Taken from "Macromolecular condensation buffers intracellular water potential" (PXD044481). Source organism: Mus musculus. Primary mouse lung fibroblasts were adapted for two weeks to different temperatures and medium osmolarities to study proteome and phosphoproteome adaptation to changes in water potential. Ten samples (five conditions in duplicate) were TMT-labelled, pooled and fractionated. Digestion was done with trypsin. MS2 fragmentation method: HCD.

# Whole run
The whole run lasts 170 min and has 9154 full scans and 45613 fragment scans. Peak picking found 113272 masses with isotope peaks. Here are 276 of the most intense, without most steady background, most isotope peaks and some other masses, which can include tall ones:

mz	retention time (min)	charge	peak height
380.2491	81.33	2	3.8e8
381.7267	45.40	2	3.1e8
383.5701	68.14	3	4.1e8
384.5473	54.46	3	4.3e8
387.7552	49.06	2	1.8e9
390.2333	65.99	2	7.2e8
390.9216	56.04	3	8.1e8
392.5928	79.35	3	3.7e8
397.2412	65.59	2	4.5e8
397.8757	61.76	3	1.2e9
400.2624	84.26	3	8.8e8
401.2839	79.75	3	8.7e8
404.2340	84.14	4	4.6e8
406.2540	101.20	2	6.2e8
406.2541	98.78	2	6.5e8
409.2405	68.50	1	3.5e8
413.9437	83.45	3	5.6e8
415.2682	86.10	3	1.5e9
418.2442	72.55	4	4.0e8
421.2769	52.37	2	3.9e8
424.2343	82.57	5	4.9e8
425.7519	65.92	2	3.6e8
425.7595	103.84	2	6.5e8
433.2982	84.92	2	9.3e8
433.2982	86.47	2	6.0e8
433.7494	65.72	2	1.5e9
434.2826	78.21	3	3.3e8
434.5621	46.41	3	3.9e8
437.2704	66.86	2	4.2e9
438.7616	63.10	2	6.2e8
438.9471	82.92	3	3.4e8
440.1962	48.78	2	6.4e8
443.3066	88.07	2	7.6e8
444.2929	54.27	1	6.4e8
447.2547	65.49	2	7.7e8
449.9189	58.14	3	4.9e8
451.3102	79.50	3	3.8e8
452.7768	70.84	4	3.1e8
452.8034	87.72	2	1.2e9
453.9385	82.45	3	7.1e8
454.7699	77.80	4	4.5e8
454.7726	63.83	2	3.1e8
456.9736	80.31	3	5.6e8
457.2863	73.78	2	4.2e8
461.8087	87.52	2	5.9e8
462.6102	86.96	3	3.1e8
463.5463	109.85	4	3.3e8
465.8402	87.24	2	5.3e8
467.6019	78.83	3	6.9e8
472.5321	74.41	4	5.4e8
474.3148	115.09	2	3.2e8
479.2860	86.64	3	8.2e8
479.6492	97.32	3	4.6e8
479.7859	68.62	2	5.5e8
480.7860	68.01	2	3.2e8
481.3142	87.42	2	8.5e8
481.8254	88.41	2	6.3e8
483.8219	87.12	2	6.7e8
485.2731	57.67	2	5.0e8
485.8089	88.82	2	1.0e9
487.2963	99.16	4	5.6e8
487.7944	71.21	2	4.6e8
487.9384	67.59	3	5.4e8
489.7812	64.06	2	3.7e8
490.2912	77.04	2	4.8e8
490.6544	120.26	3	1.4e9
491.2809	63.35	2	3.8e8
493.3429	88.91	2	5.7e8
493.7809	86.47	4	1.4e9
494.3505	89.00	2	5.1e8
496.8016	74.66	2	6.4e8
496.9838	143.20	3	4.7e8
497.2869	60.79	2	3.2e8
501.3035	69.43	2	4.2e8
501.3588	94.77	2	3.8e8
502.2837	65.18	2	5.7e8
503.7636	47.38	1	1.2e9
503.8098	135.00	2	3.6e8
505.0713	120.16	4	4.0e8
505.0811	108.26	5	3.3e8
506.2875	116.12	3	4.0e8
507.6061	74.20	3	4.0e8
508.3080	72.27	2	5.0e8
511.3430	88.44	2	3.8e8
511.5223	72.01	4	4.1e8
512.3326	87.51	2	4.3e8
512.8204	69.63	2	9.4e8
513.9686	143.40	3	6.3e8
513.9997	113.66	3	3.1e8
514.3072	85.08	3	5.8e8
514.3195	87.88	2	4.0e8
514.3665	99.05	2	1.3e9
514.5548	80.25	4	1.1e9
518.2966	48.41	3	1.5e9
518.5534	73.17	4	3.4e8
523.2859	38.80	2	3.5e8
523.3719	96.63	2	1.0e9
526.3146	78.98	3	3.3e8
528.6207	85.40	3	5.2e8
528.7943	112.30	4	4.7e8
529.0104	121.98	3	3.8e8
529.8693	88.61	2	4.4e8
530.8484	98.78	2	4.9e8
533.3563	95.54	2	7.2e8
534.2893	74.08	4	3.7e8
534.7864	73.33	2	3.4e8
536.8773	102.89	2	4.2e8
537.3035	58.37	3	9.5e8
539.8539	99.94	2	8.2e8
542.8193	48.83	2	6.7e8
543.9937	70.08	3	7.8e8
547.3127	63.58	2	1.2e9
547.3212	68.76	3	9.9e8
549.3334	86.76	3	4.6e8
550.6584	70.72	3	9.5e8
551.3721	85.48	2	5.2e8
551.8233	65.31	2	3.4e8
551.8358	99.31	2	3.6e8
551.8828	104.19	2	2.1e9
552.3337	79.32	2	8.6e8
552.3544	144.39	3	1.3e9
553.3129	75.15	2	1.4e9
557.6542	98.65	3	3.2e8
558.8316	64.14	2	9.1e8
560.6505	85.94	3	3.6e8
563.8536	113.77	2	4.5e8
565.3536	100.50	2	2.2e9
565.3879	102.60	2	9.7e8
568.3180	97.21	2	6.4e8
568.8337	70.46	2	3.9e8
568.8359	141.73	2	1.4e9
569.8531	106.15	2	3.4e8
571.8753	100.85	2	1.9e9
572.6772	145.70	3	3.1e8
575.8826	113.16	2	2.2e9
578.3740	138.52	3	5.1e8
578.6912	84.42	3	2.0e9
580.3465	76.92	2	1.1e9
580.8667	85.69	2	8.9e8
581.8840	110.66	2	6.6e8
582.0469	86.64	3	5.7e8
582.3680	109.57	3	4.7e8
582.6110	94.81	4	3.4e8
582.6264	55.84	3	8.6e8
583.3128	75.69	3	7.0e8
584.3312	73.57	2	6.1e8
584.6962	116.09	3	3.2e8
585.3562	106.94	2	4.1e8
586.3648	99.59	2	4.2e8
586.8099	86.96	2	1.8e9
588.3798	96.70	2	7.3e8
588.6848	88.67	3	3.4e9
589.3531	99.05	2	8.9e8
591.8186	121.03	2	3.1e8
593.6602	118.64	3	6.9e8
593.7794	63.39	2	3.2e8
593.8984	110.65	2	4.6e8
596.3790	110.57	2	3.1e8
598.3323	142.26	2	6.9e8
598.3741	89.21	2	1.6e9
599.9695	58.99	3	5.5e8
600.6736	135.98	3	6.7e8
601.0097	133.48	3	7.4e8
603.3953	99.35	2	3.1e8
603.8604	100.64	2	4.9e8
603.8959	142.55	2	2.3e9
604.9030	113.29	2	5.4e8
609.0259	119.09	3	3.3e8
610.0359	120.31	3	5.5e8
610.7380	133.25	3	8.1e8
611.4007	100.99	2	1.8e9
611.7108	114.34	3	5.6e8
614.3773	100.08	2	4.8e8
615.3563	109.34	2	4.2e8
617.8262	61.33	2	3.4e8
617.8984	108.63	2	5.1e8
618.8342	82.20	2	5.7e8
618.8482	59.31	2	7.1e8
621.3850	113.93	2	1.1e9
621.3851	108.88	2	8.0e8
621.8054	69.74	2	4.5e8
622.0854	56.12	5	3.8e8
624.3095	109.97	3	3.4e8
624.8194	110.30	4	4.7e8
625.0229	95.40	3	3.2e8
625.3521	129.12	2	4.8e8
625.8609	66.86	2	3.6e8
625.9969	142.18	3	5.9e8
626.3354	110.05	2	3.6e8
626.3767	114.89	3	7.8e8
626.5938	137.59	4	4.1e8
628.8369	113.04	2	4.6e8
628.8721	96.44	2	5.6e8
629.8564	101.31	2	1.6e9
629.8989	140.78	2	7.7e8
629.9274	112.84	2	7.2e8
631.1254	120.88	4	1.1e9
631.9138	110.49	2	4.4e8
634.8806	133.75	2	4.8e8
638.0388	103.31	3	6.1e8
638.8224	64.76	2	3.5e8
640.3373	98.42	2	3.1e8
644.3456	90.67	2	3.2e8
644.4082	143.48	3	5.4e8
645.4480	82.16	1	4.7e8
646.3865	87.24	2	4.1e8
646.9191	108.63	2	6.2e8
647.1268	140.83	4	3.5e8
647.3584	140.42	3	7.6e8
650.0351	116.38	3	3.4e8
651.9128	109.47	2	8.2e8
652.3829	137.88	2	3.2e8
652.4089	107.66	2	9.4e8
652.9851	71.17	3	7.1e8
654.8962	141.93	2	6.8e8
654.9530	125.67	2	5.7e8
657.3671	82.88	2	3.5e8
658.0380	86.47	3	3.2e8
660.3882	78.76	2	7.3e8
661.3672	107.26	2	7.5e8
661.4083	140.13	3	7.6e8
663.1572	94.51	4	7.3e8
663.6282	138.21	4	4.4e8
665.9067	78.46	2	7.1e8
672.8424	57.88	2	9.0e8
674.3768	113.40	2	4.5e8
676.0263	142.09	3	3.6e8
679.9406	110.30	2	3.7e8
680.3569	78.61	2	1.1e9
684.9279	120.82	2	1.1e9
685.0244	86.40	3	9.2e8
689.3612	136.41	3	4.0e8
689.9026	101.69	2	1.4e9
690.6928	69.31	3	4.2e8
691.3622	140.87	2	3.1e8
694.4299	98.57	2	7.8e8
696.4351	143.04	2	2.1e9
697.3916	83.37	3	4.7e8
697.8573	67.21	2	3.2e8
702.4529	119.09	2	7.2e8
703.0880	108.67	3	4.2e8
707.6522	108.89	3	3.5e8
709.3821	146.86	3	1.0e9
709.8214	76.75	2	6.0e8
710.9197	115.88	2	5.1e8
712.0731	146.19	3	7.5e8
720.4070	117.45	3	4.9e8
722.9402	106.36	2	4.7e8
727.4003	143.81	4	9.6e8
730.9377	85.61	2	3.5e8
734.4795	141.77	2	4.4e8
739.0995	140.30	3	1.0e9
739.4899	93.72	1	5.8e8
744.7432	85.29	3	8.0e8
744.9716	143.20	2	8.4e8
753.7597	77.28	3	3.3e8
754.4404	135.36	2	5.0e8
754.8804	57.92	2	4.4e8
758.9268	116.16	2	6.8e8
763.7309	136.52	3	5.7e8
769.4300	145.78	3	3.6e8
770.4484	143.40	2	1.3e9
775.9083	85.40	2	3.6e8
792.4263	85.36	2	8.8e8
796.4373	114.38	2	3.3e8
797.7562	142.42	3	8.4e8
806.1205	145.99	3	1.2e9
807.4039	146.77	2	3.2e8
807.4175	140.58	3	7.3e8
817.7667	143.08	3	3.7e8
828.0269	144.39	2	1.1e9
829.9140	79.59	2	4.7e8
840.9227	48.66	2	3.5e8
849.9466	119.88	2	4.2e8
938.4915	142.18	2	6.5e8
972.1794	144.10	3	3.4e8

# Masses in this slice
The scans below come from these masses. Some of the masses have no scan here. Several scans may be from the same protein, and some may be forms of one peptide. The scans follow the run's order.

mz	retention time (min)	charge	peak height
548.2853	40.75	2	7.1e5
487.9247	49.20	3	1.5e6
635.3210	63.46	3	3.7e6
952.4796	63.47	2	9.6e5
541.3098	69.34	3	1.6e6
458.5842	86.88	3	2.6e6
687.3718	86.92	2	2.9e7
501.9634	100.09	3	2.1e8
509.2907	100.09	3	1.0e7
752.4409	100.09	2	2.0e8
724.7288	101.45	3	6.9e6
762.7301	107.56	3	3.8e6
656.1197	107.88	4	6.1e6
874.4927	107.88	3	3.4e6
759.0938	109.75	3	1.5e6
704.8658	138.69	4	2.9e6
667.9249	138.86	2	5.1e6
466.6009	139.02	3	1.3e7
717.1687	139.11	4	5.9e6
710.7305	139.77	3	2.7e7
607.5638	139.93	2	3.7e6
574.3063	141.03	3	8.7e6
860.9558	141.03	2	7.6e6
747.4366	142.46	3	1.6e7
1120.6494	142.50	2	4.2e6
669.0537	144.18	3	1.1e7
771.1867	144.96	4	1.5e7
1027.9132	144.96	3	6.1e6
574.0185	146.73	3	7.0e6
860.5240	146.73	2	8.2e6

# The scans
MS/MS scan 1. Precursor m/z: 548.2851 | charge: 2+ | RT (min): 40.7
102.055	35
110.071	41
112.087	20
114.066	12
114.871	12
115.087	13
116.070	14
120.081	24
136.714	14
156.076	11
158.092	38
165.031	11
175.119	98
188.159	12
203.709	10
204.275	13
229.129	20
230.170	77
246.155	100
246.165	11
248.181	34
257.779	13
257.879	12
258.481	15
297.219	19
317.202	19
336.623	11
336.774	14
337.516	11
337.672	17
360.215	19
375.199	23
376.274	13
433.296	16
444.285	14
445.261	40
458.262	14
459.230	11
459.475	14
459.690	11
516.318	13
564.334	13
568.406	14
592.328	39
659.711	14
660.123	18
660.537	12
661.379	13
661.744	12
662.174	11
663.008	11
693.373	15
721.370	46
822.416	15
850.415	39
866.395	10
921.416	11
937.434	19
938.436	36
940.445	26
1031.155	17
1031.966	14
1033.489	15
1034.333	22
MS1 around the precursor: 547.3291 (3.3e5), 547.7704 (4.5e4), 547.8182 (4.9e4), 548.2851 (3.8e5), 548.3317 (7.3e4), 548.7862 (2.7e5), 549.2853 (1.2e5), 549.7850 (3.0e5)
Explained peaks: 175.119 is y_1 +R, 246.155 is y_2 +A, 375.199 is y_3 +E, 317.202 is b_1 +(+229.16)-S, 445.261 is b_2 +Q, 592.328 is b_3 +F, 721.370 is b_4 +E, 850.415 is b_5 +E, 158.092 is y_1-NH3, 229.129 is y_2-NH3, 564.334 is a_3, 693.373 is a_4, 822.416 is a_5, 102.055 is Imm-E, 112.087 is Imm-R-NH3, 120.081 is Imm-F, 230.170 is cleaved tag
Suggested sequence: (+229.16)-SQFEEAR - almost certain
Protein: Probable inactive tRNA-specific adenosine deaminase-like protein 3 (Adat3, Q6PAT0)

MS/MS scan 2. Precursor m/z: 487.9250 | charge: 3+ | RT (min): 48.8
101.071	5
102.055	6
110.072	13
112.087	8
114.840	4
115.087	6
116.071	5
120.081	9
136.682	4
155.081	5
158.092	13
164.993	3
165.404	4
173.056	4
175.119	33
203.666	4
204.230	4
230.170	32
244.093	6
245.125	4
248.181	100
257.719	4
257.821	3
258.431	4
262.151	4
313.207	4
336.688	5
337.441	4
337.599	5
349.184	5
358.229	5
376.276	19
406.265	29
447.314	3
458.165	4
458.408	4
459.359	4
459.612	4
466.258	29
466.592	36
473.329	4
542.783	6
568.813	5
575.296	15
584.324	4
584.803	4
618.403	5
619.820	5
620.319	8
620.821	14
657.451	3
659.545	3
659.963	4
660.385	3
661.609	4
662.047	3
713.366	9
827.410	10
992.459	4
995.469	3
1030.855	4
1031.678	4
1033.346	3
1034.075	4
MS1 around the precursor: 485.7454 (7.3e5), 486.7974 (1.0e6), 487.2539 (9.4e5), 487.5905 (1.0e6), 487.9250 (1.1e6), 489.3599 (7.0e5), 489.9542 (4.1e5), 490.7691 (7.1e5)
Explained peaks: none
Suggested sequence: no peptide assigned

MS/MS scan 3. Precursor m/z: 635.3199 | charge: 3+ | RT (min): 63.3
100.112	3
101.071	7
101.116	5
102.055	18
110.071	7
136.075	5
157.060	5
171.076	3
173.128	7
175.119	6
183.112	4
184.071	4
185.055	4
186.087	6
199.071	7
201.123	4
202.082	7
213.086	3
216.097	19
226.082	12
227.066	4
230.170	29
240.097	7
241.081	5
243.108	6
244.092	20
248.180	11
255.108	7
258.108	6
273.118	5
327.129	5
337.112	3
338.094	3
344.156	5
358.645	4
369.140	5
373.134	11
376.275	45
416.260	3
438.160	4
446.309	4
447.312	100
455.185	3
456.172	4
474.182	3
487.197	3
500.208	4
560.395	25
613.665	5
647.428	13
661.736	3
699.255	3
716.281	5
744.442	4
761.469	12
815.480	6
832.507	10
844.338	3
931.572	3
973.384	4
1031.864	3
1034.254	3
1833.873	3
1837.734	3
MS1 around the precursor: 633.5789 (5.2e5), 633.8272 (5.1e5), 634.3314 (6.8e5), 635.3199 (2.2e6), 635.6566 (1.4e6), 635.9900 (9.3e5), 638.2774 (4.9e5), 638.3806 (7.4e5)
Explained peaks: 376.275 is y_1 +K(+229.16), 447.312 is y_2 +A, 560.395 is y_3 +L, 647.428 is y_4 +S, 761.469 is y_5 +N, 832.507 is y_6 +A, 931.572 is y_7 +V, 244.092 is b_2 +NE, 373.134 is b_3 +E, 474.182 is b_4 +T, 716.281 is b_6 +NQ, 844.338 is b_7 +Q, 973.384 is b_8 +E, 744.442 is y_5-NH3, 815.480 is y_6-NH3, 226.082 is b_2-H2O, 227.066 is b_2-NH3, 456.172 is b_4-H2O, 699.255 is b_6-NH3, 216.097 is a_2, 173.128 is int(SL-CO), 183.112 is int(SL-H2O), 184.071 is int(NS-H2O), 186.087 is int(AN), 201.123 is int(SL), 202.082 is int(NS), 240.097 is int(QE-H2O), 243.108 is int(NQ), 255.108 is int(ANS-H2O), 258.108 is int(QE), 273.118 is int(ANS), 344.156 is int(TNQ), 500.208 is int(NQQE), 101.071 is Imm-Q, 102.055 is Imm-E, 230.170 is cleaved tag
Suggested sequence: NEETNQQEVANSLAK(+229.16) - almost certain
Protein: DnaJ heat shock protein family (Hsp40) member C13 (Dnajc13, D4AFX7)

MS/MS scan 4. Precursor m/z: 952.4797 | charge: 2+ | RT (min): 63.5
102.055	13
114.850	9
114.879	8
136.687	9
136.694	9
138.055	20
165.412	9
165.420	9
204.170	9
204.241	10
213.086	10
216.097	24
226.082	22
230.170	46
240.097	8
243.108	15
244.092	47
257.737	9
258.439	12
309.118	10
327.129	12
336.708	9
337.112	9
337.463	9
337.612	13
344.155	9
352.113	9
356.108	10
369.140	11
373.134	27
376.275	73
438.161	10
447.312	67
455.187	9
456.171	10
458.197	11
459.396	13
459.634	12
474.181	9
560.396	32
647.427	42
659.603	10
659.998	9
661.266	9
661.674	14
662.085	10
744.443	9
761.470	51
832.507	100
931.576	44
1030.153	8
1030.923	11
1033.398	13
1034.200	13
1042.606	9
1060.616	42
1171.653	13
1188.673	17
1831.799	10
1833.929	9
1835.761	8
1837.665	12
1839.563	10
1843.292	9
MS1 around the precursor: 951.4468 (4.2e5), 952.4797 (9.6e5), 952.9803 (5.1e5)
The same neutral mass as scan 3, at another charge and at about the same time. The peaks in common include scan 3's b_4, y_1, y_2, y_3, y_4, y_5, y_6 and y_7.
Explained peaks: 376.275 is y_1 +K(+229.16), 447.312 is y_2 +A, 560.396 is y_3 +L, 647.427 is y_4 +S, 761.470 is y_5 +N, 832.507 is y_6 +A, 931.576 is y_7 +V, 1060.616 is y_8 +E, 1188.673 is y_9 +Q, 244.092 is b_2 +NE, 373.134 is b_3 +E, 474.181 is b_4 +T, 744.443 is y_5-NH3, 1042.606 is y_8-H2O, 1171.653 is y_9-NH3, 226.082 is b_2-H2O, 356.108 is b_3-NH3, 456.171 is b_4-H2O, 216.097 is a_2, 243.108 is int(NQ), 344.155 is int(TNQ), 102.055 is Imm-E, 230.170 is cleaved tag
Suggested sequence: NEETNQQEVANSLAK(+229.16) - almost certain
Protein: DnaJ heat shock protein family (Hsp40) member C13 (Dnajc13, D4AFX7)

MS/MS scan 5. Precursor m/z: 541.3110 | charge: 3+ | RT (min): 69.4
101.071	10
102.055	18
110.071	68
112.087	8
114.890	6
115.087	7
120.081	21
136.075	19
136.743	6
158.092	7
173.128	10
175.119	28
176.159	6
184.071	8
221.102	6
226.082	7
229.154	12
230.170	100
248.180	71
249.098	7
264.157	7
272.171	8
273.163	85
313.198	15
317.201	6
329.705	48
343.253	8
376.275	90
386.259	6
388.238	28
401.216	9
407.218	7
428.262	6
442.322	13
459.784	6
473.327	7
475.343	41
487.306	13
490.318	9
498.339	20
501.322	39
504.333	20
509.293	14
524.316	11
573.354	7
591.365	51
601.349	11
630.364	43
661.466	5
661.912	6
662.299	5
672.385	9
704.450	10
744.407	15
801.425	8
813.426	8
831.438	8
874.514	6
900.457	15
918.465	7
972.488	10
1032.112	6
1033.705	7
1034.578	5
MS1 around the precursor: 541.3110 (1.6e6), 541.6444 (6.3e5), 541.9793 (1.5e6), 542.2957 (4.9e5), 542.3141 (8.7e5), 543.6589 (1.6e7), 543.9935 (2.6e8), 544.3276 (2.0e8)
Explained peaks: 376.275 is y_1 +K(+229.16), 504.333 is y_2 +Q, 591.365 is y_3 +S, 704.450 is y_4 +L, 317.201 is b_1 +(+229.16)-S, 388.238 is b_2 +A, 501.322 is b_3 +L, 630.364 is b_4 +E, 744.407 is b_5 +N, 831.438 is b_6 +S, 918.465 is b_7 +S, 487.306 is y_2-NH3, 573.354 is y_3-H2O, 813.426 is b_6-H2O, 900.457 is b_7-H2O, 473.327 is a_3, 101.071 is Imm-Q, 102.055 is Imm-E, 230.170 is cleaved tag
Suggested sequence: (+229.16)-SALENSSLSQK(+229.16) - almost certain
Protein: Terminal uridylyltransferase 4 (Tut4, B2RX14)

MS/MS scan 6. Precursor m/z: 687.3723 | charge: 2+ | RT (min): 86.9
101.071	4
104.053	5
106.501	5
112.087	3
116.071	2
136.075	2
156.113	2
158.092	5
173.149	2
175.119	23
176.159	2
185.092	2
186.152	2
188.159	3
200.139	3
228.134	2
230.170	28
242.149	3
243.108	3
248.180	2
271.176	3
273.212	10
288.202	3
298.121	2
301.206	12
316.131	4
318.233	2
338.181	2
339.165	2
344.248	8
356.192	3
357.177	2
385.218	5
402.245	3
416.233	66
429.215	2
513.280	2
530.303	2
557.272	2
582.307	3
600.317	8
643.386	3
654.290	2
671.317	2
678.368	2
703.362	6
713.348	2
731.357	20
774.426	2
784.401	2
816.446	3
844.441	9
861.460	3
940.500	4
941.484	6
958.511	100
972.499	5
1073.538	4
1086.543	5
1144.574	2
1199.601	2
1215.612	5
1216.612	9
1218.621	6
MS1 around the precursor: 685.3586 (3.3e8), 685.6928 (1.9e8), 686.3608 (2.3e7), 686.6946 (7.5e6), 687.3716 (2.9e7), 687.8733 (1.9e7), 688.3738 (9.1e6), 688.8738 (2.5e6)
Explained peaks: 175.119 is y_1 +R, 288.202 is y_2 +L, 402.245 is y_3 +N, 530.303 is y_4 +Q, 643.386 is y_5 +L, 774.426 is y_6 +M, 861.460 is y_7 +S, 958.511 is y_8 +P, 1073.538 is y_9 +D, 301.206 is b_1 +(+229.16)-A, 416.233 is b_2 +D, 600.317 is b_4 +PS, 731.357 is b_5 +M, 844.441 is b_6 +L, 972.499 is b_7 +Q, 1086.543 is b_8 +N, 158.092 is y_1-NH3, 271.176 is y_2-NH3, 385.218 is y_3-NH3, 940.500 is y_8-H2O, 941.484 is y_8-NH3, 582.307 is b_4-H2O, 713.348 is b_5-H2O, 273.212 is a_1, 703.362 is a_5, 816.446 is a_6, 678.368 is p-H2O++, 185.092 is int(PS), 200.139 is int(NL-CO), 228.134 is int(NL), 242.149 is int(LQ), 243.108 is int(QN), 298.121 is int(PSM-H2O), 316.131 is int(PSM), 356.192 is int(LQN), 429.215 is int(PSML), 557.272 is int(PSMLQ), 671.317 is int(PSMLQN), 101.071 is Imm-Q, 104.053 is Imm-M, 112.087 is Imm-R-NH3, 230.170 is cleaved tag
Suggested sequence: (+229.16)-ADPSMLQNLR - almost certain
Protein: Coiled-coil domain-containing protein 93 (Ccdc93, Q7TQK5)

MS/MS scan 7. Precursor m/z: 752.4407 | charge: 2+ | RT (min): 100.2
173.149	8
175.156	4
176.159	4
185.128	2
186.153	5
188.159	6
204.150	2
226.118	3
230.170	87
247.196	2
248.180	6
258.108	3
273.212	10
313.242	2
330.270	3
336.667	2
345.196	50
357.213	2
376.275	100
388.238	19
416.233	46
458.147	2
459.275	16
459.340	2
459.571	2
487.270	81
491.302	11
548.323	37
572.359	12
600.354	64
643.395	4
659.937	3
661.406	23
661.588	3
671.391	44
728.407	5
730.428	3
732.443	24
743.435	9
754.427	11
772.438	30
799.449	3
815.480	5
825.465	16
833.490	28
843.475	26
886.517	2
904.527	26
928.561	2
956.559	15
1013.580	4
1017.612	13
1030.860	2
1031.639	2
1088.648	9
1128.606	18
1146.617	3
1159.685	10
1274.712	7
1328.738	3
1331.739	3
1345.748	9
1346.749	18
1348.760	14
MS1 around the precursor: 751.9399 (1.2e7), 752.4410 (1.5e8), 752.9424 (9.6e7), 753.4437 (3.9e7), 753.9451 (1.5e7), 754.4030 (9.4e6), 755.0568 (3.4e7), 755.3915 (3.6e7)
Explained peaks: 376.275 is y_1 +K(+229.16), 491.302 is y_2 +D, 548.323 is y_3 +G, 661.406 is y_4 +L, 732.443 is y_5 +A, 833.490 is y_6 +T, 904.527 is y_7 +A, 1017.612 is y_8 +L, 1088.648 is y_9 +A, 1159.685 is y_10 +A, 345.196 is b_1 +(+229.16)-D, 416.233 is b_2 +A, 487.270 is b_3 +A, 600.354 is b_4 +L, 671.391 is b_5 +A, 772.438 is b_6 +T, 843.475 is b_7 +A, 956.559 is b_8 +L, 1013.580 is b_9 +G, 1128.606 is b_10 +D, 643.395 is y_4-H2O, 815.480 is y_6-H2O, 886.517 is y_7-H2O, 754.427 is b_6-H2O, 825.465 is b_7-H2O, 388.238 is a_2, 459.275 is a_3, 572.359 is a_4, 928.561 is a_8, 743.435 is p-H2O++, 185.128 is int(AL), 357.213 is int(ALAT), 230.170 is cleaved tag
Suggested sequence: (+229.16)-DAALATALGDK(+229.16) - almost certain
Protein: Lamin-B1 (Lmnb1, P14733)

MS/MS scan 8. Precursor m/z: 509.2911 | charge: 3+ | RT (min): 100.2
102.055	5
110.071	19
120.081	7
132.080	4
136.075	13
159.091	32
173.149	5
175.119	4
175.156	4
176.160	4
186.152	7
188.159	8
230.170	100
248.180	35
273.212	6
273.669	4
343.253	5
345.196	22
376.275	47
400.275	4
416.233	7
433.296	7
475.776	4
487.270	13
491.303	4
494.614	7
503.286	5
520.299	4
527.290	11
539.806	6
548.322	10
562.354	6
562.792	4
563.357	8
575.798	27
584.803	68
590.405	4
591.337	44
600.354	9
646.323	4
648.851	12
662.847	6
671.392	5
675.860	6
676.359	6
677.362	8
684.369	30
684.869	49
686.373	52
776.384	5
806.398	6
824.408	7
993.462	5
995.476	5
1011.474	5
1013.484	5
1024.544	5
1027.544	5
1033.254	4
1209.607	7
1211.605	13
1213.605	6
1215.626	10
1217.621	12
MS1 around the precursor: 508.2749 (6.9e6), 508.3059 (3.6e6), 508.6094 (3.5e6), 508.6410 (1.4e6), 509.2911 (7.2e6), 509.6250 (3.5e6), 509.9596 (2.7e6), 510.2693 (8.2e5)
Explained peaks: none
Suggested sequence: no peptide assigned

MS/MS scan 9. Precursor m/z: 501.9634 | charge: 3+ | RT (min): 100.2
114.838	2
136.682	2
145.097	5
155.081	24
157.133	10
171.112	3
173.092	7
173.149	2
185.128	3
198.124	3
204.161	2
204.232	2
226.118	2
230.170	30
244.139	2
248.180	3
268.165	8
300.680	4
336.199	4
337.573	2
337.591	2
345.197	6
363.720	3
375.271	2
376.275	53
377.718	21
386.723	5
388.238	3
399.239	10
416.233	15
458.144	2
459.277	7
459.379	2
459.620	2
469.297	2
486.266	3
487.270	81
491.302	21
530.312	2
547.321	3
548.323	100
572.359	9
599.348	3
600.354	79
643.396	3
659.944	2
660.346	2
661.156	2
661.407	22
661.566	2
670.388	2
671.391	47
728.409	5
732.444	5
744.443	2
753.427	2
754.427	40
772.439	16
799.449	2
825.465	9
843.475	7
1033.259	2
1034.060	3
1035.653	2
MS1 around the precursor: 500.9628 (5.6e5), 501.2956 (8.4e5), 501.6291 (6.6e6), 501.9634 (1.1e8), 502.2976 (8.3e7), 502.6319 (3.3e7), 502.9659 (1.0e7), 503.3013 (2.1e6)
The same neutral mass as scan 7, in a different charge state and at about the same time. Recurring here: that scan's b_5, b_6, b_7, y_1, y_2, y_3, y_4 and y_5.
Explained peaks: 376.275 is y_1 +K(+229.16), 491.302 is y_2 +D, 548.323 is y_3 +G, 661.407 is y_4 +L, 732.444 is y_5 +A, 345.197 is b_1 +(+229.16)-D, 416.233 is b_2 +A, 487.270 is b_3 +A, 600.354 is b_4 +L, 671.391 is b_5 +A, 772.439 is b_6 +T, 843.475 is b_7 +A, 530.312 is y_3-H2O, 643.396 is y_4-H2O, 754.427 is b_6-H2O, 825.465 is b_7-H2O, 388.238 is a_2, 459.277 is a_3, 572.359 is a_4, 744.443 is a_6, 145.097 is int(AT-CO), 155.081 is int(AT-H2O), 157.133 is int(AL-CO), 171.112 is int(LG), 173.092 is int(AT), 185.128 is int(AL), 230.170 is cleaved tag
Suggested sequence: (+229.16)-DAALATALGDK(+229.16) - almost certain
Protein: Lamin-B1 (Lmnb1, P14733)

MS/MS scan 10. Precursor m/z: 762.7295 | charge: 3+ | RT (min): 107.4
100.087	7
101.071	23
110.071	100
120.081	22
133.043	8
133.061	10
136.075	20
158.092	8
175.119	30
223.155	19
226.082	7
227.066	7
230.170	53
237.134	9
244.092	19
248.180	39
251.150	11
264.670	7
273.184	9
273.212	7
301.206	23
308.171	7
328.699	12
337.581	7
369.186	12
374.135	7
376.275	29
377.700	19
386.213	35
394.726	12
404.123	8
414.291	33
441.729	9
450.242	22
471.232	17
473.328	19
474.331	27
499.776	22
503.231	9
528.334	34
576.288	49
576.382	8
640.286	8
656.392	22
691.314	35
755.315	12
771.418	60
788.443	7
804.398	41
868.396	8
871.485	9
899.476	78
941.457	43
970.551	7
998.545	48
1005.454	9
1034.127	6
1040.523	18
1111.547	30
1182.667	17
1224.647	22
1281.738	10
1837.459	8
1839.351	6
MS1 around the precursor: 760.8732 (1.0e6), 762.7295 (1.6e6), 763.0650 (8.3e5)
Explained peaks: 175.119 is y_1 +R, 640.286 is y_5, 755.315 is y_6 +D, 868.396 is y_7 +I, 1005.454 is y_8 +H, 503.231 is y_8++, 301.206 is b_1 +(+229.16)-A, 414.291 is b_2 +L, 528.334 is b_3 +N, 656.392 is b_4 +Q, 771.418 is b_5 +D, 899.476 is b_6 +Q, 998.545 is b_7 +V, 1182.667 is b_9 +IA, 1281.738 is b_10 +V, 158.092 is y_1-NH3, 576.288 is y_5-CH4SO, 691.314 is y_6-CH4SO, 804.398 is y_7-CH4SO, 941.457 is y_8-CH4SO, 471.232 is y_8-CH4SO++, 1040.523 is y_9-CH4SO, 1224.647 is y_11-CH4SO, 273.212 is a_1, 871.485 is a_6, 970.551 is a_7, 223.155 is int(HI-CO), 237.134 is int(VH), 244.092 is int(QD), 251.150 is int(HI), 308.171 is int(AVH), 101.071 is Imm-Q, 110.071 is Imm-H, 120.081 is Imm-F, 230.170 is cleaved tag
Suggested sequence: (+229.16)-ALNQDQVIAVHIDNGFM(+15.99)R - almost certain
Protein: GMP synthase [glutamine-hydrolyzing] (Gmps, Q3THK7)

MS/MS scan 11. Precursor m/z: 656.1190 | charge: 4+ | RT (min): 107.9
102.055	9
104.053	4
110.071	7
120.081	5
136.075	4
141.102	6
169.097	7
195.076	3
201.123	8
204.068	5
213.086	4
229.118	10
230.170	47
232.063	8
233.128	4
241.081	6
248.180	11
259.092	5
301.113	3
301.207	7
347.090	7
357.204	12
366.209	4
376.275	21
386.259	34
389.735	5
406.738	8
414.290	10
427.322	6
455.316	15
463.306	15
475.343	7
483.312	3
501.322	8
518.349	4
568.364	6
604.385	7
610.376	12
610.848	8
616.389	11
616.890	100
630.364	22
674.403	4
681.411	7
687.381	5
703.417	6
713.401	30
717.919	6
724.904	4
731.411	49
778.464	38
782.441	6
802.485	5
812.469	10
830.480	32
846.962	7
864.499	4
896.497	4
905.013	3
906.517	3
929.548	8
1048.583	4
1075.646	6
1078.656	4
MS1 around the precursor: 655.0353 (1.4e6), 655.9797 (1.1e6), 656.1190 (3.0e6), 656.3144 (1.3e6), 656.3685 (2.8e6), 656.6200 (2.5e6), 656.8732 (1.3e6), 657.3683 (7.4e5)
Explained peaks: 376.275 is y_1 +K(+229.16), 463.306 is y_2 +S, 610.376 is y_3 +F, 681.411 is y_4 +A, 778.464 is y_5 +P, 389.735 is y_5++, 568.364 is y_6++ +K(+229.16), 616.890 is y_7++ +P, 674.403 is y_8++ +D, 717.919 is y_9++ +S, 782.441 is y_10++ +E, 846.962 is y_11++ +E, 896.497 is y_12++ +V, 301.207 is b_1 +(+229.16)-A, 414.290 is b_2 +L, 501.322 is b_3 +S, 630.364 is b_4 +E, 731.411 is b_5 +T, 830.480 is b_6 +V, 929.548 is b_7 +V, 483.312 is b_3-H2O, 713.401 is b_5-H2O, 812.469 is b_6-H2O, 703.417 is a_5, 802.485 is a_6, 141.102 is int(PA-CO), 169.097 is int(PA), 201.123 is int(LS), 213.086 is int(DP), 229.118 is int(VE), 241.081 is int(EE-H2O), 259.092 is int(EE), 427.322 is int(PK(+229.16)-CO), 455.316 is int(PK(+229.16)), 102.055 is Imm-E, 120.081 is Imm-F, 230.170 is cleaved tag
Suggested sequence: (+229.16)-ALSETVVEESDPK(+229.16)PAFSK(+229.16) - almost certain
Protein: Volume-regulated anion channel subunit LRRC8A (Lrrc8a, Q80WG5)

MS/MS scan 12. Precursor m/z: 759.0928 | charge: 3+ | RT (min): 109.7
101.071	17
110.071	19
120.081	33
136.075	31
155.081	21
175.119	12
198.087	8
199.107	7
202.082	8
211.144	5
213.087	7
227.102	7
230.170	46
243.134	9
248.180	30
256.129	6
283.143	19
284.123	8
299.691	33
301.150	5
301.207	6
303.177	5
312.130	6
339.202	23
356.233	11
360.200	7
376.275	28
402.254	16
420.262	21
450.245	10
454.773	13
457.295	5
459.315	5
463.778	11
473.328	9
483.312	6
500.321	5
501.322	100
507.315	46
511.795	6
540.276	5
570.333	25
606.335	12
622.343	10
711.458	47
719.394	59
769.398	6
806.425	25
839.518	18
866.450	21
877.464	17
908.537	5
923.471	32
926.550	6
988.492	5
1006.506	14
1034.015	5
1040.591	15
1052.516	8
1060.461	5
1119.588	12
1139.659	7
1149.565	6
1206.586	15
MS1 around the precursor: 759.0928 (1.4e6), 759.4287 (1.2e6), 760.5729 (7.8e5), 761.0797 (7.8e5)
Explained peaks: 376.275 is y_1 +K(+229.16), 507.315 is y_2 +M, 622.343 is y_3 +D, 301.207 is b_1 +(+229.16)-A, 402.254 is b_2 +T, 501.322 is b_3 +V, 711.458 is b_5 +PL, 839.518 is b_6 +Q, 926.550 is b_7 +S, 1040.591 is b_8 +N, 1139.659 is b_9 +V, 483.312 is b_3-H2O, 908.537 is b_7-H2O, 473.328 is a_3, 301.150 is int(SNV), 339.202 is int(PLQ), 540.276 is int(PLQSN), 101.071 is Imm-Q, 230.170 is cleaved tag
Suggested sequence: (+229.16)-ATVPLQSNVIEASP(+15.99)DMK(+229.16) at M+1 - highly likely
Protein: DnaJ heat shock protein family (Hsp40) member C13 (Dnajc13, D4AFX7)

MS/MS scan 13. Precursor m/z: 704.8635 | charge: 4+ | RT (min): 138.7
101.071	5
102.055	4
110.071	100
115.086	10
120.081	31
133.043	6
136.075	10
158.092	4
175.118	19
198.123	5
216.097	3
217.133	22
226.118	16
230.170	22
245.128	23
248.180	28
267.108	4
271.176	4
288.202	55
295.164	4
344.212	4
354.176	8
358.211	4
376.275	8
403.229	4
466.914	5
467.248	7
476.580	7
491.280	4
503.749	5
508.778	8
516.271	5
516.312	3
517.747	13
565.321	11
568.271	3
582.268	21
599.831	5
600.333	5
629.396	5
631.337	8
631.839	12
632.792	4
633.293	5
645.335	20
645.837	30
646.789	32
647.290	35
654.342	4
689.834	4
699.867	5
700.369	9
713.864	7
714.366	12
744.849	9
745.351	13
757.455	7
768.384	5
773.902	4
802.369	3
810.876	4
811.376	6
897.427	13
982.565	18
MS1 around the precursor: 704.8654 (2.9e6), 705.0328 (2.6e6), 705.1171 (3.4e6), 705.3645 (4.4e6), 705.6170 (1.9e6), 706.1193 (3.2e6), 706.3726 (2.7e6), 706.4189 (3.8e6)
Explained peaks: 175.118 is y_1 +R, 288.202 is y_2 +L, 403.229 is y_3 +D, 516.312 is y_4 +I, 629.396 is y_5 +L, 757.455 is y_6 +Q, 982.565 is y_8 +PQ, 344.212 is b_1 +(+229.16)-N, 491.280 is b_2 +F, 654.342 is b_3 +Y, 768.384 is b_4 +N, 897.427 is b_5 +E, 517.747 is b_6++ +H, 582.268 is b_7++ +E, 646.789 is b_8++ +E, 810.876 is b_11++ +ITN, 158.092 is y_1-NH3, 271.176 is y_2-NH3, 744.849 is b_10-H2O++, 802.369 is b_11-NH3++, 198.123 is int(PQ-CO), 216.097 is int(TN), 226.118 is int(PQ), 267.108 is int(EH), 354.176 is int(PQQ), 101.071 is Imm-Q, 102.055 is Imm-E, 110.071 is Imm-H, 120.081 is Imm-F, 136.075 is Imm-Y, 230.170 is cleaved tag, 647.290 is b_8++ iso1, 745.351 is b_10-H2O++ iso1, 811.376 is b_11++ iso1
Suggested sequence: (+229.16)-NFYNEHEEITNLTPQQLIDLR - almost certain
Protein: ATP-dependent RNA helicase DDX42 (Ddx42, Q810A7)

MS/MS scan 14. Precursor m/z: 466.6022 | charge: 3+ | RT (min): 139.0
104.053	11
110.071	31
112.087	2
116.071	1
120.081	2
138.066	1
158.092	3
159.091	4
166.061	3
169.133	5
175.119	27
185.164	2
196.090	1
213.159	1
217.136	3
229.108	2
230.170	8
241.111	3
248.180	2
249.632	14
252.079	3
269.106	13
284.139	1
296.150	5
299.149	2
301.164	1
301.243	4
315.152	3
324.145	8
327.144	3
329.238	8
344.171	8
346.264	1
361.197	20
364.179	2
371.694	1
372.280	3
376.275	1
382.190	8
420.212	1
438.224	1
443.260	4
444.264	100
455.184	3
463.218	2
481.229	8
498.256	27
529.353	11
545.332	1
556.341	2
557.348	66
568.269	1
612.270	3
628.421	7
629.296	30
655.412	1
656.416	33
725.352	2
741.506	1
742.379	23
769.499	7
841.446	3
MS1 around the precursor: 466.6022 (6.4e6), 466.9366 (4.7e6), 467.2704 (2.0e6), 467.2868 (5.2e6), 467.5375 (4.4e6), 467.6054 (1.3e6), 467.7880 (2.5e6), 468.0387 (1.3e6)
Explained peaks: 175.119 is y_1 +R, 361.197 is y_2 +W, 498.256 is y_3 +H, 249.632 is y_3++, 629.296 is y_4 +M, 315.152 is y_4++, 742.379 is y_5 +L, 371.694 is y_5++, 841.446 is y_6 +V, 329.238 is b_1 +(+229.16)-V, 444.264 is b_2 +D, 557.348 is b_3 +L, 656.416 is b_4 +V, 769.499 is b_5 +L, 158.092 is y_1-NH3, 344.171 is y_2-NH3, 481.229 is y_3-NH3, 612.270 is y_4-NH3, 725.352 is y_5-NH3, 301.243 is a_1, 529.353 is a_3, 628.421 is a_4, 741.506 is a_5, 185.164 is int(LV-CO), 213.159 is int(LV), 241.111 is int(MH-CO), 269.106 is int(MH), 296.150 is int(HW-CO), 324.145 is int(HW), 382.190 is int(LMH), 455.184 is int(MHW), 568.269 is int(LMHW), 104.053 is Imm-M, 110.071 is Imm-H, 112.087 is Imm-R-NH3, 159.091 is Imm-W, 230.170 is cleaved tag
Suggested sequence: (+229.16)-VDLVLMHWR - almost certain
Protein: DnaJ heat shock protein family (Hsp40) member C13 (Dnajc13, D4AFX7)

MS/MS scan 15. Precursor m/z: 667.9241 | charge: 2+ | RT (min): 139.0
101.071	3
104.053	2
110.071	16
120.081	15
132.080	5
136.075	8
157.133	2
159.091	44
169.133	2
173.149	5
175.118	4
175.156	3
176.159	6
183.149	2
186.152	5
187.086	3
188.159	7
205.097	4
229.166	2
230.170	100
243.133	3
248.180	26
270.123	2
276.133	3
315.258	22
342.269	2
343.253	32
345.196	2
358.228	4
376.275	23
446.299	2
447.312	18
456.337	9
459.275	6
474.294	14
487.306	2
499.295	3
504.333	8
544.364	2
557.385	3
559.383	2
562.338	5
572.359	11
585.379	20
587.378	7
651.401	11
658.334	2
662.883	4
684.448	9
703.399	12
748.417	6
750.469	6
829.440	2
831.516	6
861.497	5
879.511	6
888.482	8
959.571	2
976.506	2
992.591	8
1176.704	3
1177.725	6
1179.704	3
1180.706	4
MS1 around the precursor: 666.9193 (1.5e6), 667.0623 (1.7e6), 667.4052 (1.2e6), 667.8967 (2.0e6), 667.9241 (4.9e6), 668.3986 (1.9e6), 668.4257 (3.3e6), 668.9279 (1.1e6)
Explained peaks: 376.275 is y_1 +K(+229.16), 504.333 is y_2 +Q, 651.401 is y_3 +F, 750.469 is y_4 +V, 879.511 is y_5 +E, 992.591 is y_6 +L, 343.253 is b_1 +(+229.16)-I, 456.337 is b_2 +L, 585.379 is b_3 +E, 684.448 is b_4 +V, 831.516 is b_5 +F, 959.571 is b_6 +Q, 487.306 is y_2-NH3, 861.497 is y_5-H2O, 315.258 is a_1, 557.385 is a_3, 101.071 is Imm-Q, 120.081 is Imm-F, 230.170 is cleaved tag
Suggested sequence: (+229.16)-ILEVFQK(+229.16) - almost certain
Protein: FAT atypical cadherin 1 (Fat1, A0A1L1SQU7)

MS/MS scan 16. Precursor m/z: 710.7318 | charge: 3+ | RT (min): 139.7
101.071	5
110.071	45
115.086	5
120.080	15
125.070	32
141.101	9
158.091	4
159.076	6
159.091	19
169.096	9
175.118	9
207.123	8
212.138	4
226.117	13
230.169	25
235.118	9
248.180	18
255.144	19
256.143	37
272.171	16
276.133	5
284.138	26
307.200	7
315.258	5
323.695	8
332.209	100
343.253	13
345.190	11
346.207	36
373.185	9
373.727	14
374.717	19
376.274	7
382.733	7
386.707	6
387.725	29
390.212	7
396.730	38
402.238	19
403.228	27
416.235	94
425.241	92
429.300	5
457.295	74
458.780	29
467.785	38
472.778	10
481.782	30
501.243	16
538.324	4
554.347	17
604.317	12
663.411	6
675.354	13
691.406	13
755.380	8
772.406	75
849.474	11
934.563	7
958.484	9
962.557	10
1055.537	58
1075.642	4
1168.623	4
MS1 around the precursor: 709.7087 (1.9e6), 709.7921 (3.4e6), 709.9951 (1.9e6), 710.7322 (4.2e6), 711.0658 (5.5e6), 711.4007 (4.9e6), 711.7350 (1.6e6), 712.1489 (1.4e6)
Explained peaks: 175.118 is y_1 +R, 272.171 is y_2 +P, 604.317 is y_5 +GFQ, 675.354 is y_6 +A, 772.406 is y_7 +P, 386.707 is y_7++, 958.484 is y_8 +W, 1055.537 is y_9 +P, 1168.623 is y_10 +L, 343.253 is b_1 +(+229.16)-L, 457.295 is b_2 +N, 554.347 is b_3 +P, 691.406 is b_4 +H, 346.207 is b_4++, 396.730 is b_5++ +T, 849.474 is b_6 +G, 425.241 is b_6++, 962.557 is b_7 +L, 481.782 is b_7++, 1075.642 is b_8 +L, 538.324 is b_8++, 158.091 is y_1-NH3, 255.144 is y_2-NH3, 755.380 is y_7-NH3, 387.725 is b_5-H2O++, 416.235 is b_6-H2O++, 472.778 is b_7-H2O++, 315.258 is a_1, 429.300 is a_2, 663.411 is a_4, 934.563 is a_7, 141.101 is int(PA-CO), 159.076 is int(TG), 169.096 is int(PA), 207.123 is int(PH-CO), 226.117 is int(QP), 235.118 is int(PH), 256.143 is int(PW-CO), 276.133 is int(FQ), 284.138 is int(PW), 373.185 is int(FQP), 501.243 is int(PAGFQ), 101.071 is Imm-Q, 110.071 is Imm-H, 120.080 is Imm-F, 159.091 is Imm-W, 230.169 is cleaved tag
Suggested sequence: (+229.16)-LNPHTGLLPWPAGFQPR - almost certain
Protein: Lethal(2) giant larvae protein homolog 1 (Llgl1, Q80Y17)

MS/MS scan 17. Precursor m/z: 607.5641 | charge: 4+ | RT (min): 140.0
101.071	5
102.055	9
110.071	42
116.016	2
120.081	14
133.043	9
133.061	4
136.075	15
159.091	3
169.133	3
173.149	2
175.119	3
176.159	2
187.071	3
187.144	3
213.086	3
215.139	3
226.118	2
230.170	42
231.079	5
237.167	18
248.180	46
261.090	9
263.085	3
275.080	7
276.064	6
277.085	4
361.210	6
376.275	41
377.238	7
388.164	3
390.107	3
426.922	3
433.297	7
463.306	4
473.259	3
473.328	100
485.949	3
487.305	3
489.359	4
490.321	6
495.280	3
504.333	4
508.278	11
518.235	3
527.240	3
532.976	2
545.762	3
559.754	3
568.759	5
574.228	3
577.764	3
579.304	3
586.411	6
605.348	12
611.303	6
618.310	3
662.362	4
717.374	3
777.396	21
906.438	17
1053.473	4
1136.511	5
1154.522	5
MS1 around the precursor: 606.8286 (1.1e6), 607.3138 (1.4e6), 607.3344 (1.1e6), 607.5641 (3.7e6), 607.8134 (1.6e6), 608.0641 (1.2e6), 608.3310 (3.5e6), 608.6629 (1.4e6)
Explained peaks: 376.275 is y_1 +K(+229.16), 473.328 is y_2 +P, 237.167 is y_2++, 586.411 is y_3 +L, 377.238 is b_1 +(+229.16)-F, 490.321 is b_2 +L, 605.348 is b_3 +D, 777.396 is b_5 +GD, 906.438 is b_6 +E, 1053.473 is b_7 +M(+15.99), 1154.522 is b_8 +T, 1136.511 is b_8-H2O, 187.071 is int(AD), 187.144 is int(TL-CO), 215.139 is int(TL), 275.080 is int(C(+57.02)N), 276.064 is int(DC(+57.02)), 277.085 is int(EM(+15.99)), 388.164 is int(C(+57.02)NL), 390.107 is int(DC(+57.02)N), 102.055 is Imm-E, 120.081 is Imm-F, 133.043 is Imm-C(cam), 230.170 is cleaved tag
Suggested sequence: (+229.16)-FLDGDEM(+15.99)TLADC(+57.02)NLLPK(+229.16) at M+1 - almost certain
Protein: Chloride intracellular channel protein 4 (Clic4, Q9QYB1)

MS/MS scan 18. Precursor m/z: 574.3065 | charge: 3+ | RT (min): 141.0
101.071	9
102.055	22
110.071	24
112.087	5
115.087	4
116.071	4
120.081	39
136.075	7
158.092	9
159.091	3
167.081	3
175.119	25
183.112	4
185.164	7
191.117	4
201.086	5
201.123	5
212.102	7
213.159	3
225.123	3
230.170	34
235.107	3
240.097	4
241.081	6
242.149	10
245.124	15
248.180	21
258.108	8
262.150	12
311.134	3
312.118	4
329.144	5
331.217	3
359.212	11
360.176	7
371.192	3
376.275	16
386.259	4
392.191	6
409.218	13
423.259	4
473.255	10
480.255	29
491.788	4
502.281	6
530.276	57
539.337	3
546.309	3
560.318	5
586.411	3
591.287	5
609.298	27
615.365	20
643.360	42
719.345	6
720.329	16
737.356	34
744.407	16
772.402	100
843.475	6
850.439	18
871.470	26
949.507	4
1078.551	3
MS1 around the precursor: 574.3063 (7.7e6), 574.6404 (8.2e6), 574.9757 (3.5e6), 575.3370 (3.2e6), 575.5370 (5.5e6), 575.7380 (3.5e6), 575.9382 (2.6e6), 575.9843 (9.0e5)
Explained peaks: 175.119 is y_1 +R, 262.150 is y_2 +S, 409.218 is y_3 +F, 480.255 is y_4 +A, 609.298 is y_5 +E, 737.356 is y_6 +Q, 850.439 is y_7 +L, 949.507 is y_8 +V, 1078.551 is y_9 +E, 359.212 is b_1 +(+229.16)-E, 473.255 is b_2 +N, 530.276 is b_3 +G, 643.360 is b_4 +L, 772.402 is b_5 +E, 871.470 is b_6 +V, 158.092 is y_1-NH3, 245.124 is y_2-NH3, 392.191 is y_3-NH3, 591.287 is y_5-H2O, 719.345 is y_6-H2O, 720.329 is y_6-NH3, 360.176 is y_6-H2O++, 331.217 is a_1, 502.281 is a_3, 615.365 is a_4, 744.407 is a_5, 843.475 is a_6, 185.164 is int(VL-CO), 201.086 is int(EA), 213.159 is int(VL), 235.107 is int(FS), 240.097 is int(QE-H2O), 242.149 is int(LQ), 258.108 is int(QE), 311.134 is int(QEA-H2O), 329.144 is int(QEA), 371.192 is int(LQE), 101.071 is Imm-Q, 102.055 is Imm-E, 112.087 is Imm-R-NH3, 120.081 is Imm-F, 230.170 is cleaved tag
Suggested sequence: (+229.16)-ENGLEVLQEAFSR - almost certain
Protein: DnaJ heat shock protein family (Hsp40) member C13 (Dnajc13, D4AFX7)

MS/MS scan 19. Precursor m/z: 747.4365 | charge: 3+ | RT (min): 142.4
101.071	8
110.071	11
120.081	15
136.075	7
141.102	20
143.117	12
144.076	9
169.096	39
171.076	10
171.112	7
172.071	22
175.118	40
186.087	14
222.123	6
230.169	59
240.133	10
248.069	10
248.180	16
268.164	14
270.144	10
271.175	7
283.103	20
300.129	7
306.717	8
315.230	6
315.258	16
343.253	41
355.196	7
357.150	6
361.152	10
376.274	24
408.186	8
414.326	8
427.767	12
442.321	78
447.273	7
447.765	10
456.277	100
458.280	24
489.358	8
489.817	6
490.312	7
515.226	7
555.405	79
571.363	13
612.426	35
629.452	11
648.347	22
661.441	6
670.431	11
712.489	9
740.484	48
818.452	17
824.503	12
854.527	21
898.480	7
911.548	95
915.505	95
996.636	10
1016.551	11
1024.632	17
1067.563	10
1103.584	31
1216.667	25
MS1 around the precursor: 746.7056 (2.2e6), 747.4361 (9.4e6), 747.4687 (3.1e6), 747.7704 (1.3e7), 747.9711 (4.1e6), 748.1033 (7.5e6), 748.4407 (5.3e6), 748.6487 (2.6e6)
Explained peaks: 175.118 is y_1 +R, 648.347 is y_5, 818.452 is y_7 +AV, 915.505 is y_8 +P, 1016.551 is y_9 +T, 1103.584 is y_10 +S, 1216.667 is y_11 +L, 343.253 is b_1 +(+229.16)-L, 442.321 is b_2 +V, 555.405 is b_3 +I, 612.426 is b_4 +G, 740.484 is b_5 +Q, 854.527 is b_6 +N, 911.548 is b_7 +G, 1024.632 is b_8 +I, 271.175 is y_2-NH3, 898.480 is y_8-NH3, 315.258 is a_1, 414.326 is a_2, 712.489 is a_5, 996.636 is a_8, 141.102 is int(PA-CO), 143.117 is int(IG-CO), 144.076 is int(NG-CO), 169.096 is int(PA), 171.112 is int(IG), 172.071 is int(NG), 186.087 is int(GQ), 248.069 is int(SC(+57.02)), 268.164 is int(PAV), 270.144 is int(TPA), 300.129 is int(GQN), 355.196 is int(PAVS), 357.150 is int(GQNG), 361.152 is int(SC(+57.02)I), 515.226 is int(PAVSC(+57.02)), 101.071 is Imm-Q, 230.169 is cleaved tag
Suggested sequence: (+229.16)-LVIGQNGILSTPAVSC(+57.02)IIR - almost certain
Protein: Phosphoglucomutase-1 (Pgm1, Q9D0F9)
Probable second peptide in the scan: (+229.16)-LDLVYTALK(+229.16)/2 at m/z 747.47, with 376.274 is y_1, 458.280 is b_2, 489.358 is y_2, 571.363 is b_3, 661.441 is y_4, 670.431 is b_4, 824.503 is y_5

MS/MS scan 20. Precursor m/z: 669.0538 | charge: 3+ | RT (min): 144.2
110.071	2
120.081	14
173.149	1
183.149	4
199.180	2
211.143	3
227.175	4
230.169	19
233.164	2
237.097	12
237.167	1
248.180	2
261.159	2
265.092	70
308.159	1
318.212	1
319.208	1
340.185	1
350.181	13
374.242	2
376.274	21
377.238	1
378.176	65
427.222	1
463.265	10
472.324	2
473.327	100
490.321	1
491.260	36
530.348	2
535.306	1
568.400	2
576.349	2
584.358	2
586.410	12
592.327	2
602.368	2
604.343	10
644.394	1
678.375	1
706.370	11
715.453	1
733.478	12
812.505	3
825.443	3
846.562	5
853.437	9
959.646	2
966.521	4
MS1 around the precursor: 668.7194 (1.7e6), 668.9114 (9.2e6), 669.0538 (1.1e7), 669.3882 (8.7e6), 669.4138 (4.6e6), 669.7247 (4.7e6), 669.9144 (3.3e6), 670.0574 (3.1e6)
Explained peaks: 376.274 is y_1 +K(+229.16), 473.327 is y_2 +P, 237.167 is y_2++, 602.368 is y_3 +E, 715.453 is y_4 +L, 812.505 is y_5 +P, 377.238 is b_1 +(+229.16)-F, 535.306 is b_3 +SA, 592.327 is b_4 +G, 706.370 is b_5 +N, 853.437 is b_6 +F, 966.521 is b_7 +L, 584.358 is y_3-H2O, 678.375 is a_5, 825.443 is a_6, 340.185 is int(PLE), 374.242 is int(FLI), 120.081 is Imm-F, 230.169 is cleaved tag
Suggested sequence: (+229.16)-FSAGNFLINPLEPK(+229.16) - almost certain
Protein: SRSF protein kinase 1 (Srpk1, O70551)

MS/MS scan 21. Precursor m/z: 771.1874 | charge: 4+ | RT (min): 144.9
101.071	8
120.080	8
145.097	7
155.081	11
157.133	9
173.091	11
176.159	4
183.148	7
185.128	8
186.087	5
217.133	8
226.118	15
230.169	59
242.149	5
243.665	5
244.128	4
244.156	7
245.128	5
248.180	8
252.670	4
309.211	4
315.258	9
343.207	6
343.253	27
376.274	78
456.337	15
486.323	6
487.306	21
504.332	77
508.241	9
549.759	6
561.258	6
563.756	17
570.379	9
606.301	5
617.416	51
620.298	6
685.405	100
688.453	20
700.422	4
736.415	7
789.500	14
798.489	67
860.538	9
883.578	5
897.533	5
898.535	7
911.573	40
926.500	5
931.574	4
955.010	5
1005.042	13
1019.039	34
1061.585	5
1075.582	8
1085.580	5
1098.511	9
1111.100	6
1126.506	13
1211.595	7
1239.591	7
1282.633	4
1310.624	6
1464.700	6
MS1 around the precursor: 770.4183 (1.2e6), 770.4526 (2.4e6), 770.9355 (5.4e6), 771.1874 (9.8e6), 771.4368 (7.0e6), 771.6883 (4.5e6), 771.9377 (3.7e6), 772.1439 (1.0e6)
Explained peaks: 376.274 is y_1 +K(+229.16), 504.332 is y_2 +Q, 252.670 is y_2++, 617.416 is y_3 +L, 309.211 is y_3++, 688.453 is y_4 +A, 789.500 is y_5 +T, 860.538 is y_6 +A, 931.574 is y_7 +A, 1085.580 is y_18++, 343.253 is b_1 +(+229.16)-L, 456.337 is b_2 +L, 570.379 is b_3 +N, 685.405 is b_4 +D, 798.489 is b_5 +L, 911.573 is b_6 +L, 736.415 is b_10++, 926.500 is b_14++, 955.010 is b_15++ +G, 1019.039 is b_16++ +Q, 1075.582 is b_17++ +L, 1111.100 is b_18++ +A, 486.323 is y_2-H2O, 487.306 is y_2-NH3, 244.156 is y_2-NH3++, 315.258 is a_1, 883.578 is a_6, 145.097 is int(AT-CO), 155.081 is int(PG), 157.133 is int(LA-CO), 173.091 is int(AT), 185.128 is int(LA), 186.087 is int(GQ), 217.133 is int(PF-CO), 226.118 is int(AAT-H2O), 242.149 is int(QL), 244.128 is int(AAT), 245.128 is int(PF), 561.258 is int(PFC(+57.02)R), 101.071 is Imm-Q, 120.080 is Imm-F, 230.169 is cleaved tag
Suggested sequence: (+229.16)-LLNDLLPFC(+57.02)RPGPEGQLAATALQK(+229.16) at M+1 - almost certain
Protein: Rho guanine nucleotide exchange factor 1 (Arhgef1, Q61210)

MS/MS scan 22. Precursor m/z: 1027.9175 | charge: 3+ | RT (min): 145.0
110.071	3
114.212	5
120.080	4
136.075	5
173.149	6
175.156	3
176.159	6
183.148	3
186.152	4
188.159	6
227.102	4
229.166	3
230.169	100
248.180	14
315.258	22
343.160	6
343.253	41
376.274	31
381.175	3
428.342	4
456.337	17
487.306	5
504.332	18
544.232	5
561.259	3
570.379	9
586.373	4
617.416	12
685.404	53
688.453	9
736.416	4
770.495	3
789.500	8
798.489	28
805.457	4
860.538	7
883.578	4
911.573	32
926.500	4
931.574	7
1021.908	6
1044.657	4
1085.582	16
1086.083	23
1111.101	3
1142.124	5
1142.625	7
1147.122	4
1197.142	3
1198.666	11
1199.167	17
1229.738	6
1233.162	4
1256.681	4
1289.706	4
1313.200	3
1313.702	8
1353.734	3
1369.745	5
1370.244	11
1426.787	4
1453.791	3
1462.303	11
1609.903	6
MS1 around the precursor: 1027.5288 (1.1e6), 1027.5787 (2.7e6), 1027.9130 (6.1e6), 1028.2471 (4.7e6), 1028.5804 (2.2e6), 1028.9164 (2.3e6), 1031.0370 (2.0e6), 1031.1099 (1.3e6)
Explained peaks: 376.274 is y_1 +K(+229.16), 504.332 is y_2 +Q, 617.416 is y_3 +L, 688.453 is y_4 +A, 789.500 is y_5 +T, 860.538 is y_6 +A, 931.574 is y_7 +A, 1044.657 is y_8 +L, 1229.738 is y_10 +GQ, 1609.903 is y_14, 805.457 is y_14++, 1085.582 is y_18++, 1142.124 is y_19++ +L, 1198.666 is y_20++ +L, 1313.200 is y_22++ +ND, 1369.745 is y_23++ +L, 343.253 is b_1 +(+229.16)-L, 456.337 is b_2 +L, 570.379 is b_3 +N, 685.404 is b_4 +D, 798.489 is b_5 +L, 911.573 is b_6 +L, 736.416 is b_10++, 926.500 is b_14++, 1111.101 is b_18++, 1197.142 is b_20++ +AT, 487.306 is y_2-NH3, 315.258 is a_1, 428.342 is a_2, 770.495 is a_5, 883.578 is a_6, 1021.908 is p-NH3+++, 227.102 is int(PE), 343.160 is int(LND), 381.175 is int(PGPE), 561.259 is int(PFC(+57.02)R), 120.080 is Imm-F, 230.169 is cleaved tag, 1086.083 is y_18++ iso1, 1142.625 is y_19++ iso1, 1199.167 is y_20++ iso1, 1313.702 is y_22++ iso1, 1370.244 is y_23++ iso1
Suggested sequence: (+229.16)-LLNDLLPFC(+57.02)RPGPEGQLAATALQK(+229.16) at M+1 - almost certain
Protein: Rho guanine nucleotide exchange factor 1 (Arhgef1, Q61210)

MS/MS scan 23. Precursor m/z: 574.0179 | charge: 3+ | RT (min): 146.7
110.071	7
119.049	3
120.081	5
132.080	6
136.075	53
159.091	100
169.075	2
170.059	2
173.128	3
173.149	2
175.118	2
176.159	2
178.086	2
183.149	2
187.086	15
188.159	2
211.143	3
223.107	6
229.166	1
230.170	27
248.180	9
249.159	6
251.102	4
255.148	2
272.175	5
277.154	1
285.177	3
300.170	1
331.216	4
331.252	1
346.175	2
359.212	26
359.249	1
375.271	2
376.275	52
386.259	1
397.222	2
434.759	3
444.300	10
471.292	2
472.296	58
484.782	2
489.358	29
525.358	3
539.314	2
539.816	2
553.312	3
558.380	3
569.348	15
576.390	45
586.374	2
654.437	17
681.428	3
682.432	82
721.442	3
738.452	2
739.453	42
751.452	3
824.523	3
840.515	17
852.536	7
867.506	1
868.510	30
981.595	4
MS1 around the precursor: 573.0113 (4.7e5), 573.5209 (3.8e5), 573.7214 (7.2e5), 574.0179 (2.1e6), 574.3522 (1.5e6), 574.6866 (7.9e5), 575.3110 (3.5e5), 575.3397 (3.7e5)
Explained peaks: 376.275 is y_1 +K(+229.16), 489.358 is y_2 +L, 576.390 is y_3 +S, 739.453 is y_4 +Y, 852.536 is y_5 +I, 681.428 is y_9++, 359.212 is b_1 +(+229.16)-E, 472.296 is b_2 +I, 569.348 is b_3 +P, 682.432 is b_4 +L, 868.510 is b_5 +W, 981.595 is b_6 +I, 359.249 is y_1-NH3, 558.380 is y_3-H2O, 721.442 is y_4-H2O, 331.216 is a_1, 444.300 is a_2, 654.437 is a_4, 840.515 is a_5, 183.149 is int(IP-CO), 211.143 is int(IP), 223.107 is int(YS-CO), 249.159 is int(IY-CO), 251.102 is int(YS), 272.175 is int(LW-CO), 277.154 is int(IY), 300.170 is int(LW), 397.222 is int(PLW), 136.075 is Imm-Y, 159.091 is Imm-W, 230.170 is cleaved tag
Suggested sequence: (+229.16)-EIPLWIYSLK(+229.16) - almost certain
Protein: Volume-regulated anion channel subunit LRRC8A (Lrrc8a, Q80WG5)

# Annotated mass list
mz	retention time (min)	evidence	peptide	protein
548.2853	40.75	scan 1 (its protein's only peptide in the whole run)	(+229.16)-SQFEEAR	Adat3 (rests on one peptide)
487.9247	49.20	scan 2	not assigned	-
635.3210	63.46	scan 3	NEETNQQEVANSLAK(+229.16)	Dnajc13
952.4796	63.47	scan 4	NEETNQQEVANSLAK(+229.16)	Dnajc13
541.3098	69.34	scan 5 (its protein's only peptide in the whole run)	(+229.16)-SALENSSLSQK(+229.16)	Tut4 (rests on one peptide)
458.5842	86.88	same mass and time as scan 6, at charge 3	(+229.16)-ADPSMLQNLR	Ccdc93
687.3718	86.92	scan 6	(+229.16)-ADPSMLQNLR	Ccdc93
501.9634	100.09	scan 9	(+229.16)-DAALATALGDK(+229.16)	Lmnb1
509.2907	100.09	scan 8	not assigned	-
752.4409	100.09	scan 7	(+229.16)-DAALATALGDK(+229.16)	Lmnb1
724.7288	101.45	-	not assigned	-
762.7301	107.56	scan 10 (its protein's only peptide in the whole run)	(+229.16)-ALNQDQVIAVHIDNGFM(+15.99)R	Gmps (rests on one peptide)
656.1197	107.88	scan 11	(+229.16)-ALSETVVEESDPK(+229.16)PAFSK(+229.16)	Lrrc8a
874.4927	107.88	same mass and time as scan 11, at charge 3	(+229.16)-ALSETVVEESDPK(+229.16)PAFSK(+229.16)	Lrrc8a
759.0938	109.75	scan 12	(+229.16)-ATVPLQSNVIEASP(+15.99)DMK(+229.16) at M+1	Dnajc13
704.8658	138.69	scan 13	(+229.16)-NFYNEHEEITNLTPQQLIDLR	Ddx42
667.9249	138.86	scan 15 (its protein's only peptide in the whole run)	(+229.16)-ILEVFQK(+229.16)	Fat1 (rests on one peptide)
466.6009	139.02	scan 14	(+229.16)-VDLVLMHWR	Dnajc13
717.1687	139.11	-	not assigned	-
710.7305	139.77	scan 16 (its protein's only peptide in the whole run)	(+229.16)-LNPHTGLLPWPAGFQPR	Llgl1 (rests on one peptide)
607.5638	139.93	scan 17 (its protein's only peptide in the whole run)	(+229.16)-FLDGDEM(+15.99)TLADC(+57.02)NLLPK(+229.16) at M+1	Clic4 (rests on one peptide)
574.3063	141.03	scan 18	(+229.16)-ENGLEVLQEAFSR	Dnajc13
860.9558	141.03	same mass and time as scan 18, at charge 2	(+229.16)-ENGLEVLQEAFSR	Dnajc13
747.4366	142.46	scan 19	(+229.16)-LVIGQNGILSTPAVSC(+57.02)IIR	Pgm1
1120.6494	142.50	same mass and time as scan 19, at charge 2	(+229.16)-LVIGQNGILSTPAVSC(+57.02)IIR	Pgm1
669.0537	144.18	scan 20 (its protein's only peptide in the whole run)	(+229.16)-FSAGNFLINPLEPK(+229.16)	Srpk1 (rests on one peptide)
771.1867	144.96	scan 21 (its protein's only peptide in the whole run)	(+229.16)-LLNDLLPFC(+57.02)RPGPEGQLAATALQK(+229.16) at M+1	Arhgef1 (rests on one peptide)
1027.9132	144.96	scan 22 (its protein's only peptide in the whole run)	(+229.16)-LLNDLLPFC(+57.02)RPGPEGQLAATALQK(+229.16) at M+1	Arhgef1 (rests on one peptide)
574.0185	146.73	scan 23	(+229.16)-EIPLWIYSLK(+229.16)	Lrrc8a
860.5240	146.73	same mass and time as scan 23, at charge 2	(+229.16)-EIPLWIYSLK(+229.16)	Lrrc8a

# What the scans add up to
- Scans 3, 4, 12, 14 and 18: 4 peptides of DnaJ heat shock protein family (Hsp40) member C13 (Dnajc13, D4AFX7). These scans cover residues 719-727, 958-974, 1448-1460 and 1571-1585 of its 2248 residues.
- Scans 11 and 23: 2 peptides of Volume-regulated anion channel subunit LRRC8A (Lrrc8a, Q80WG5). These scans cover residues 172-189 and 507-516 of its 810 residues.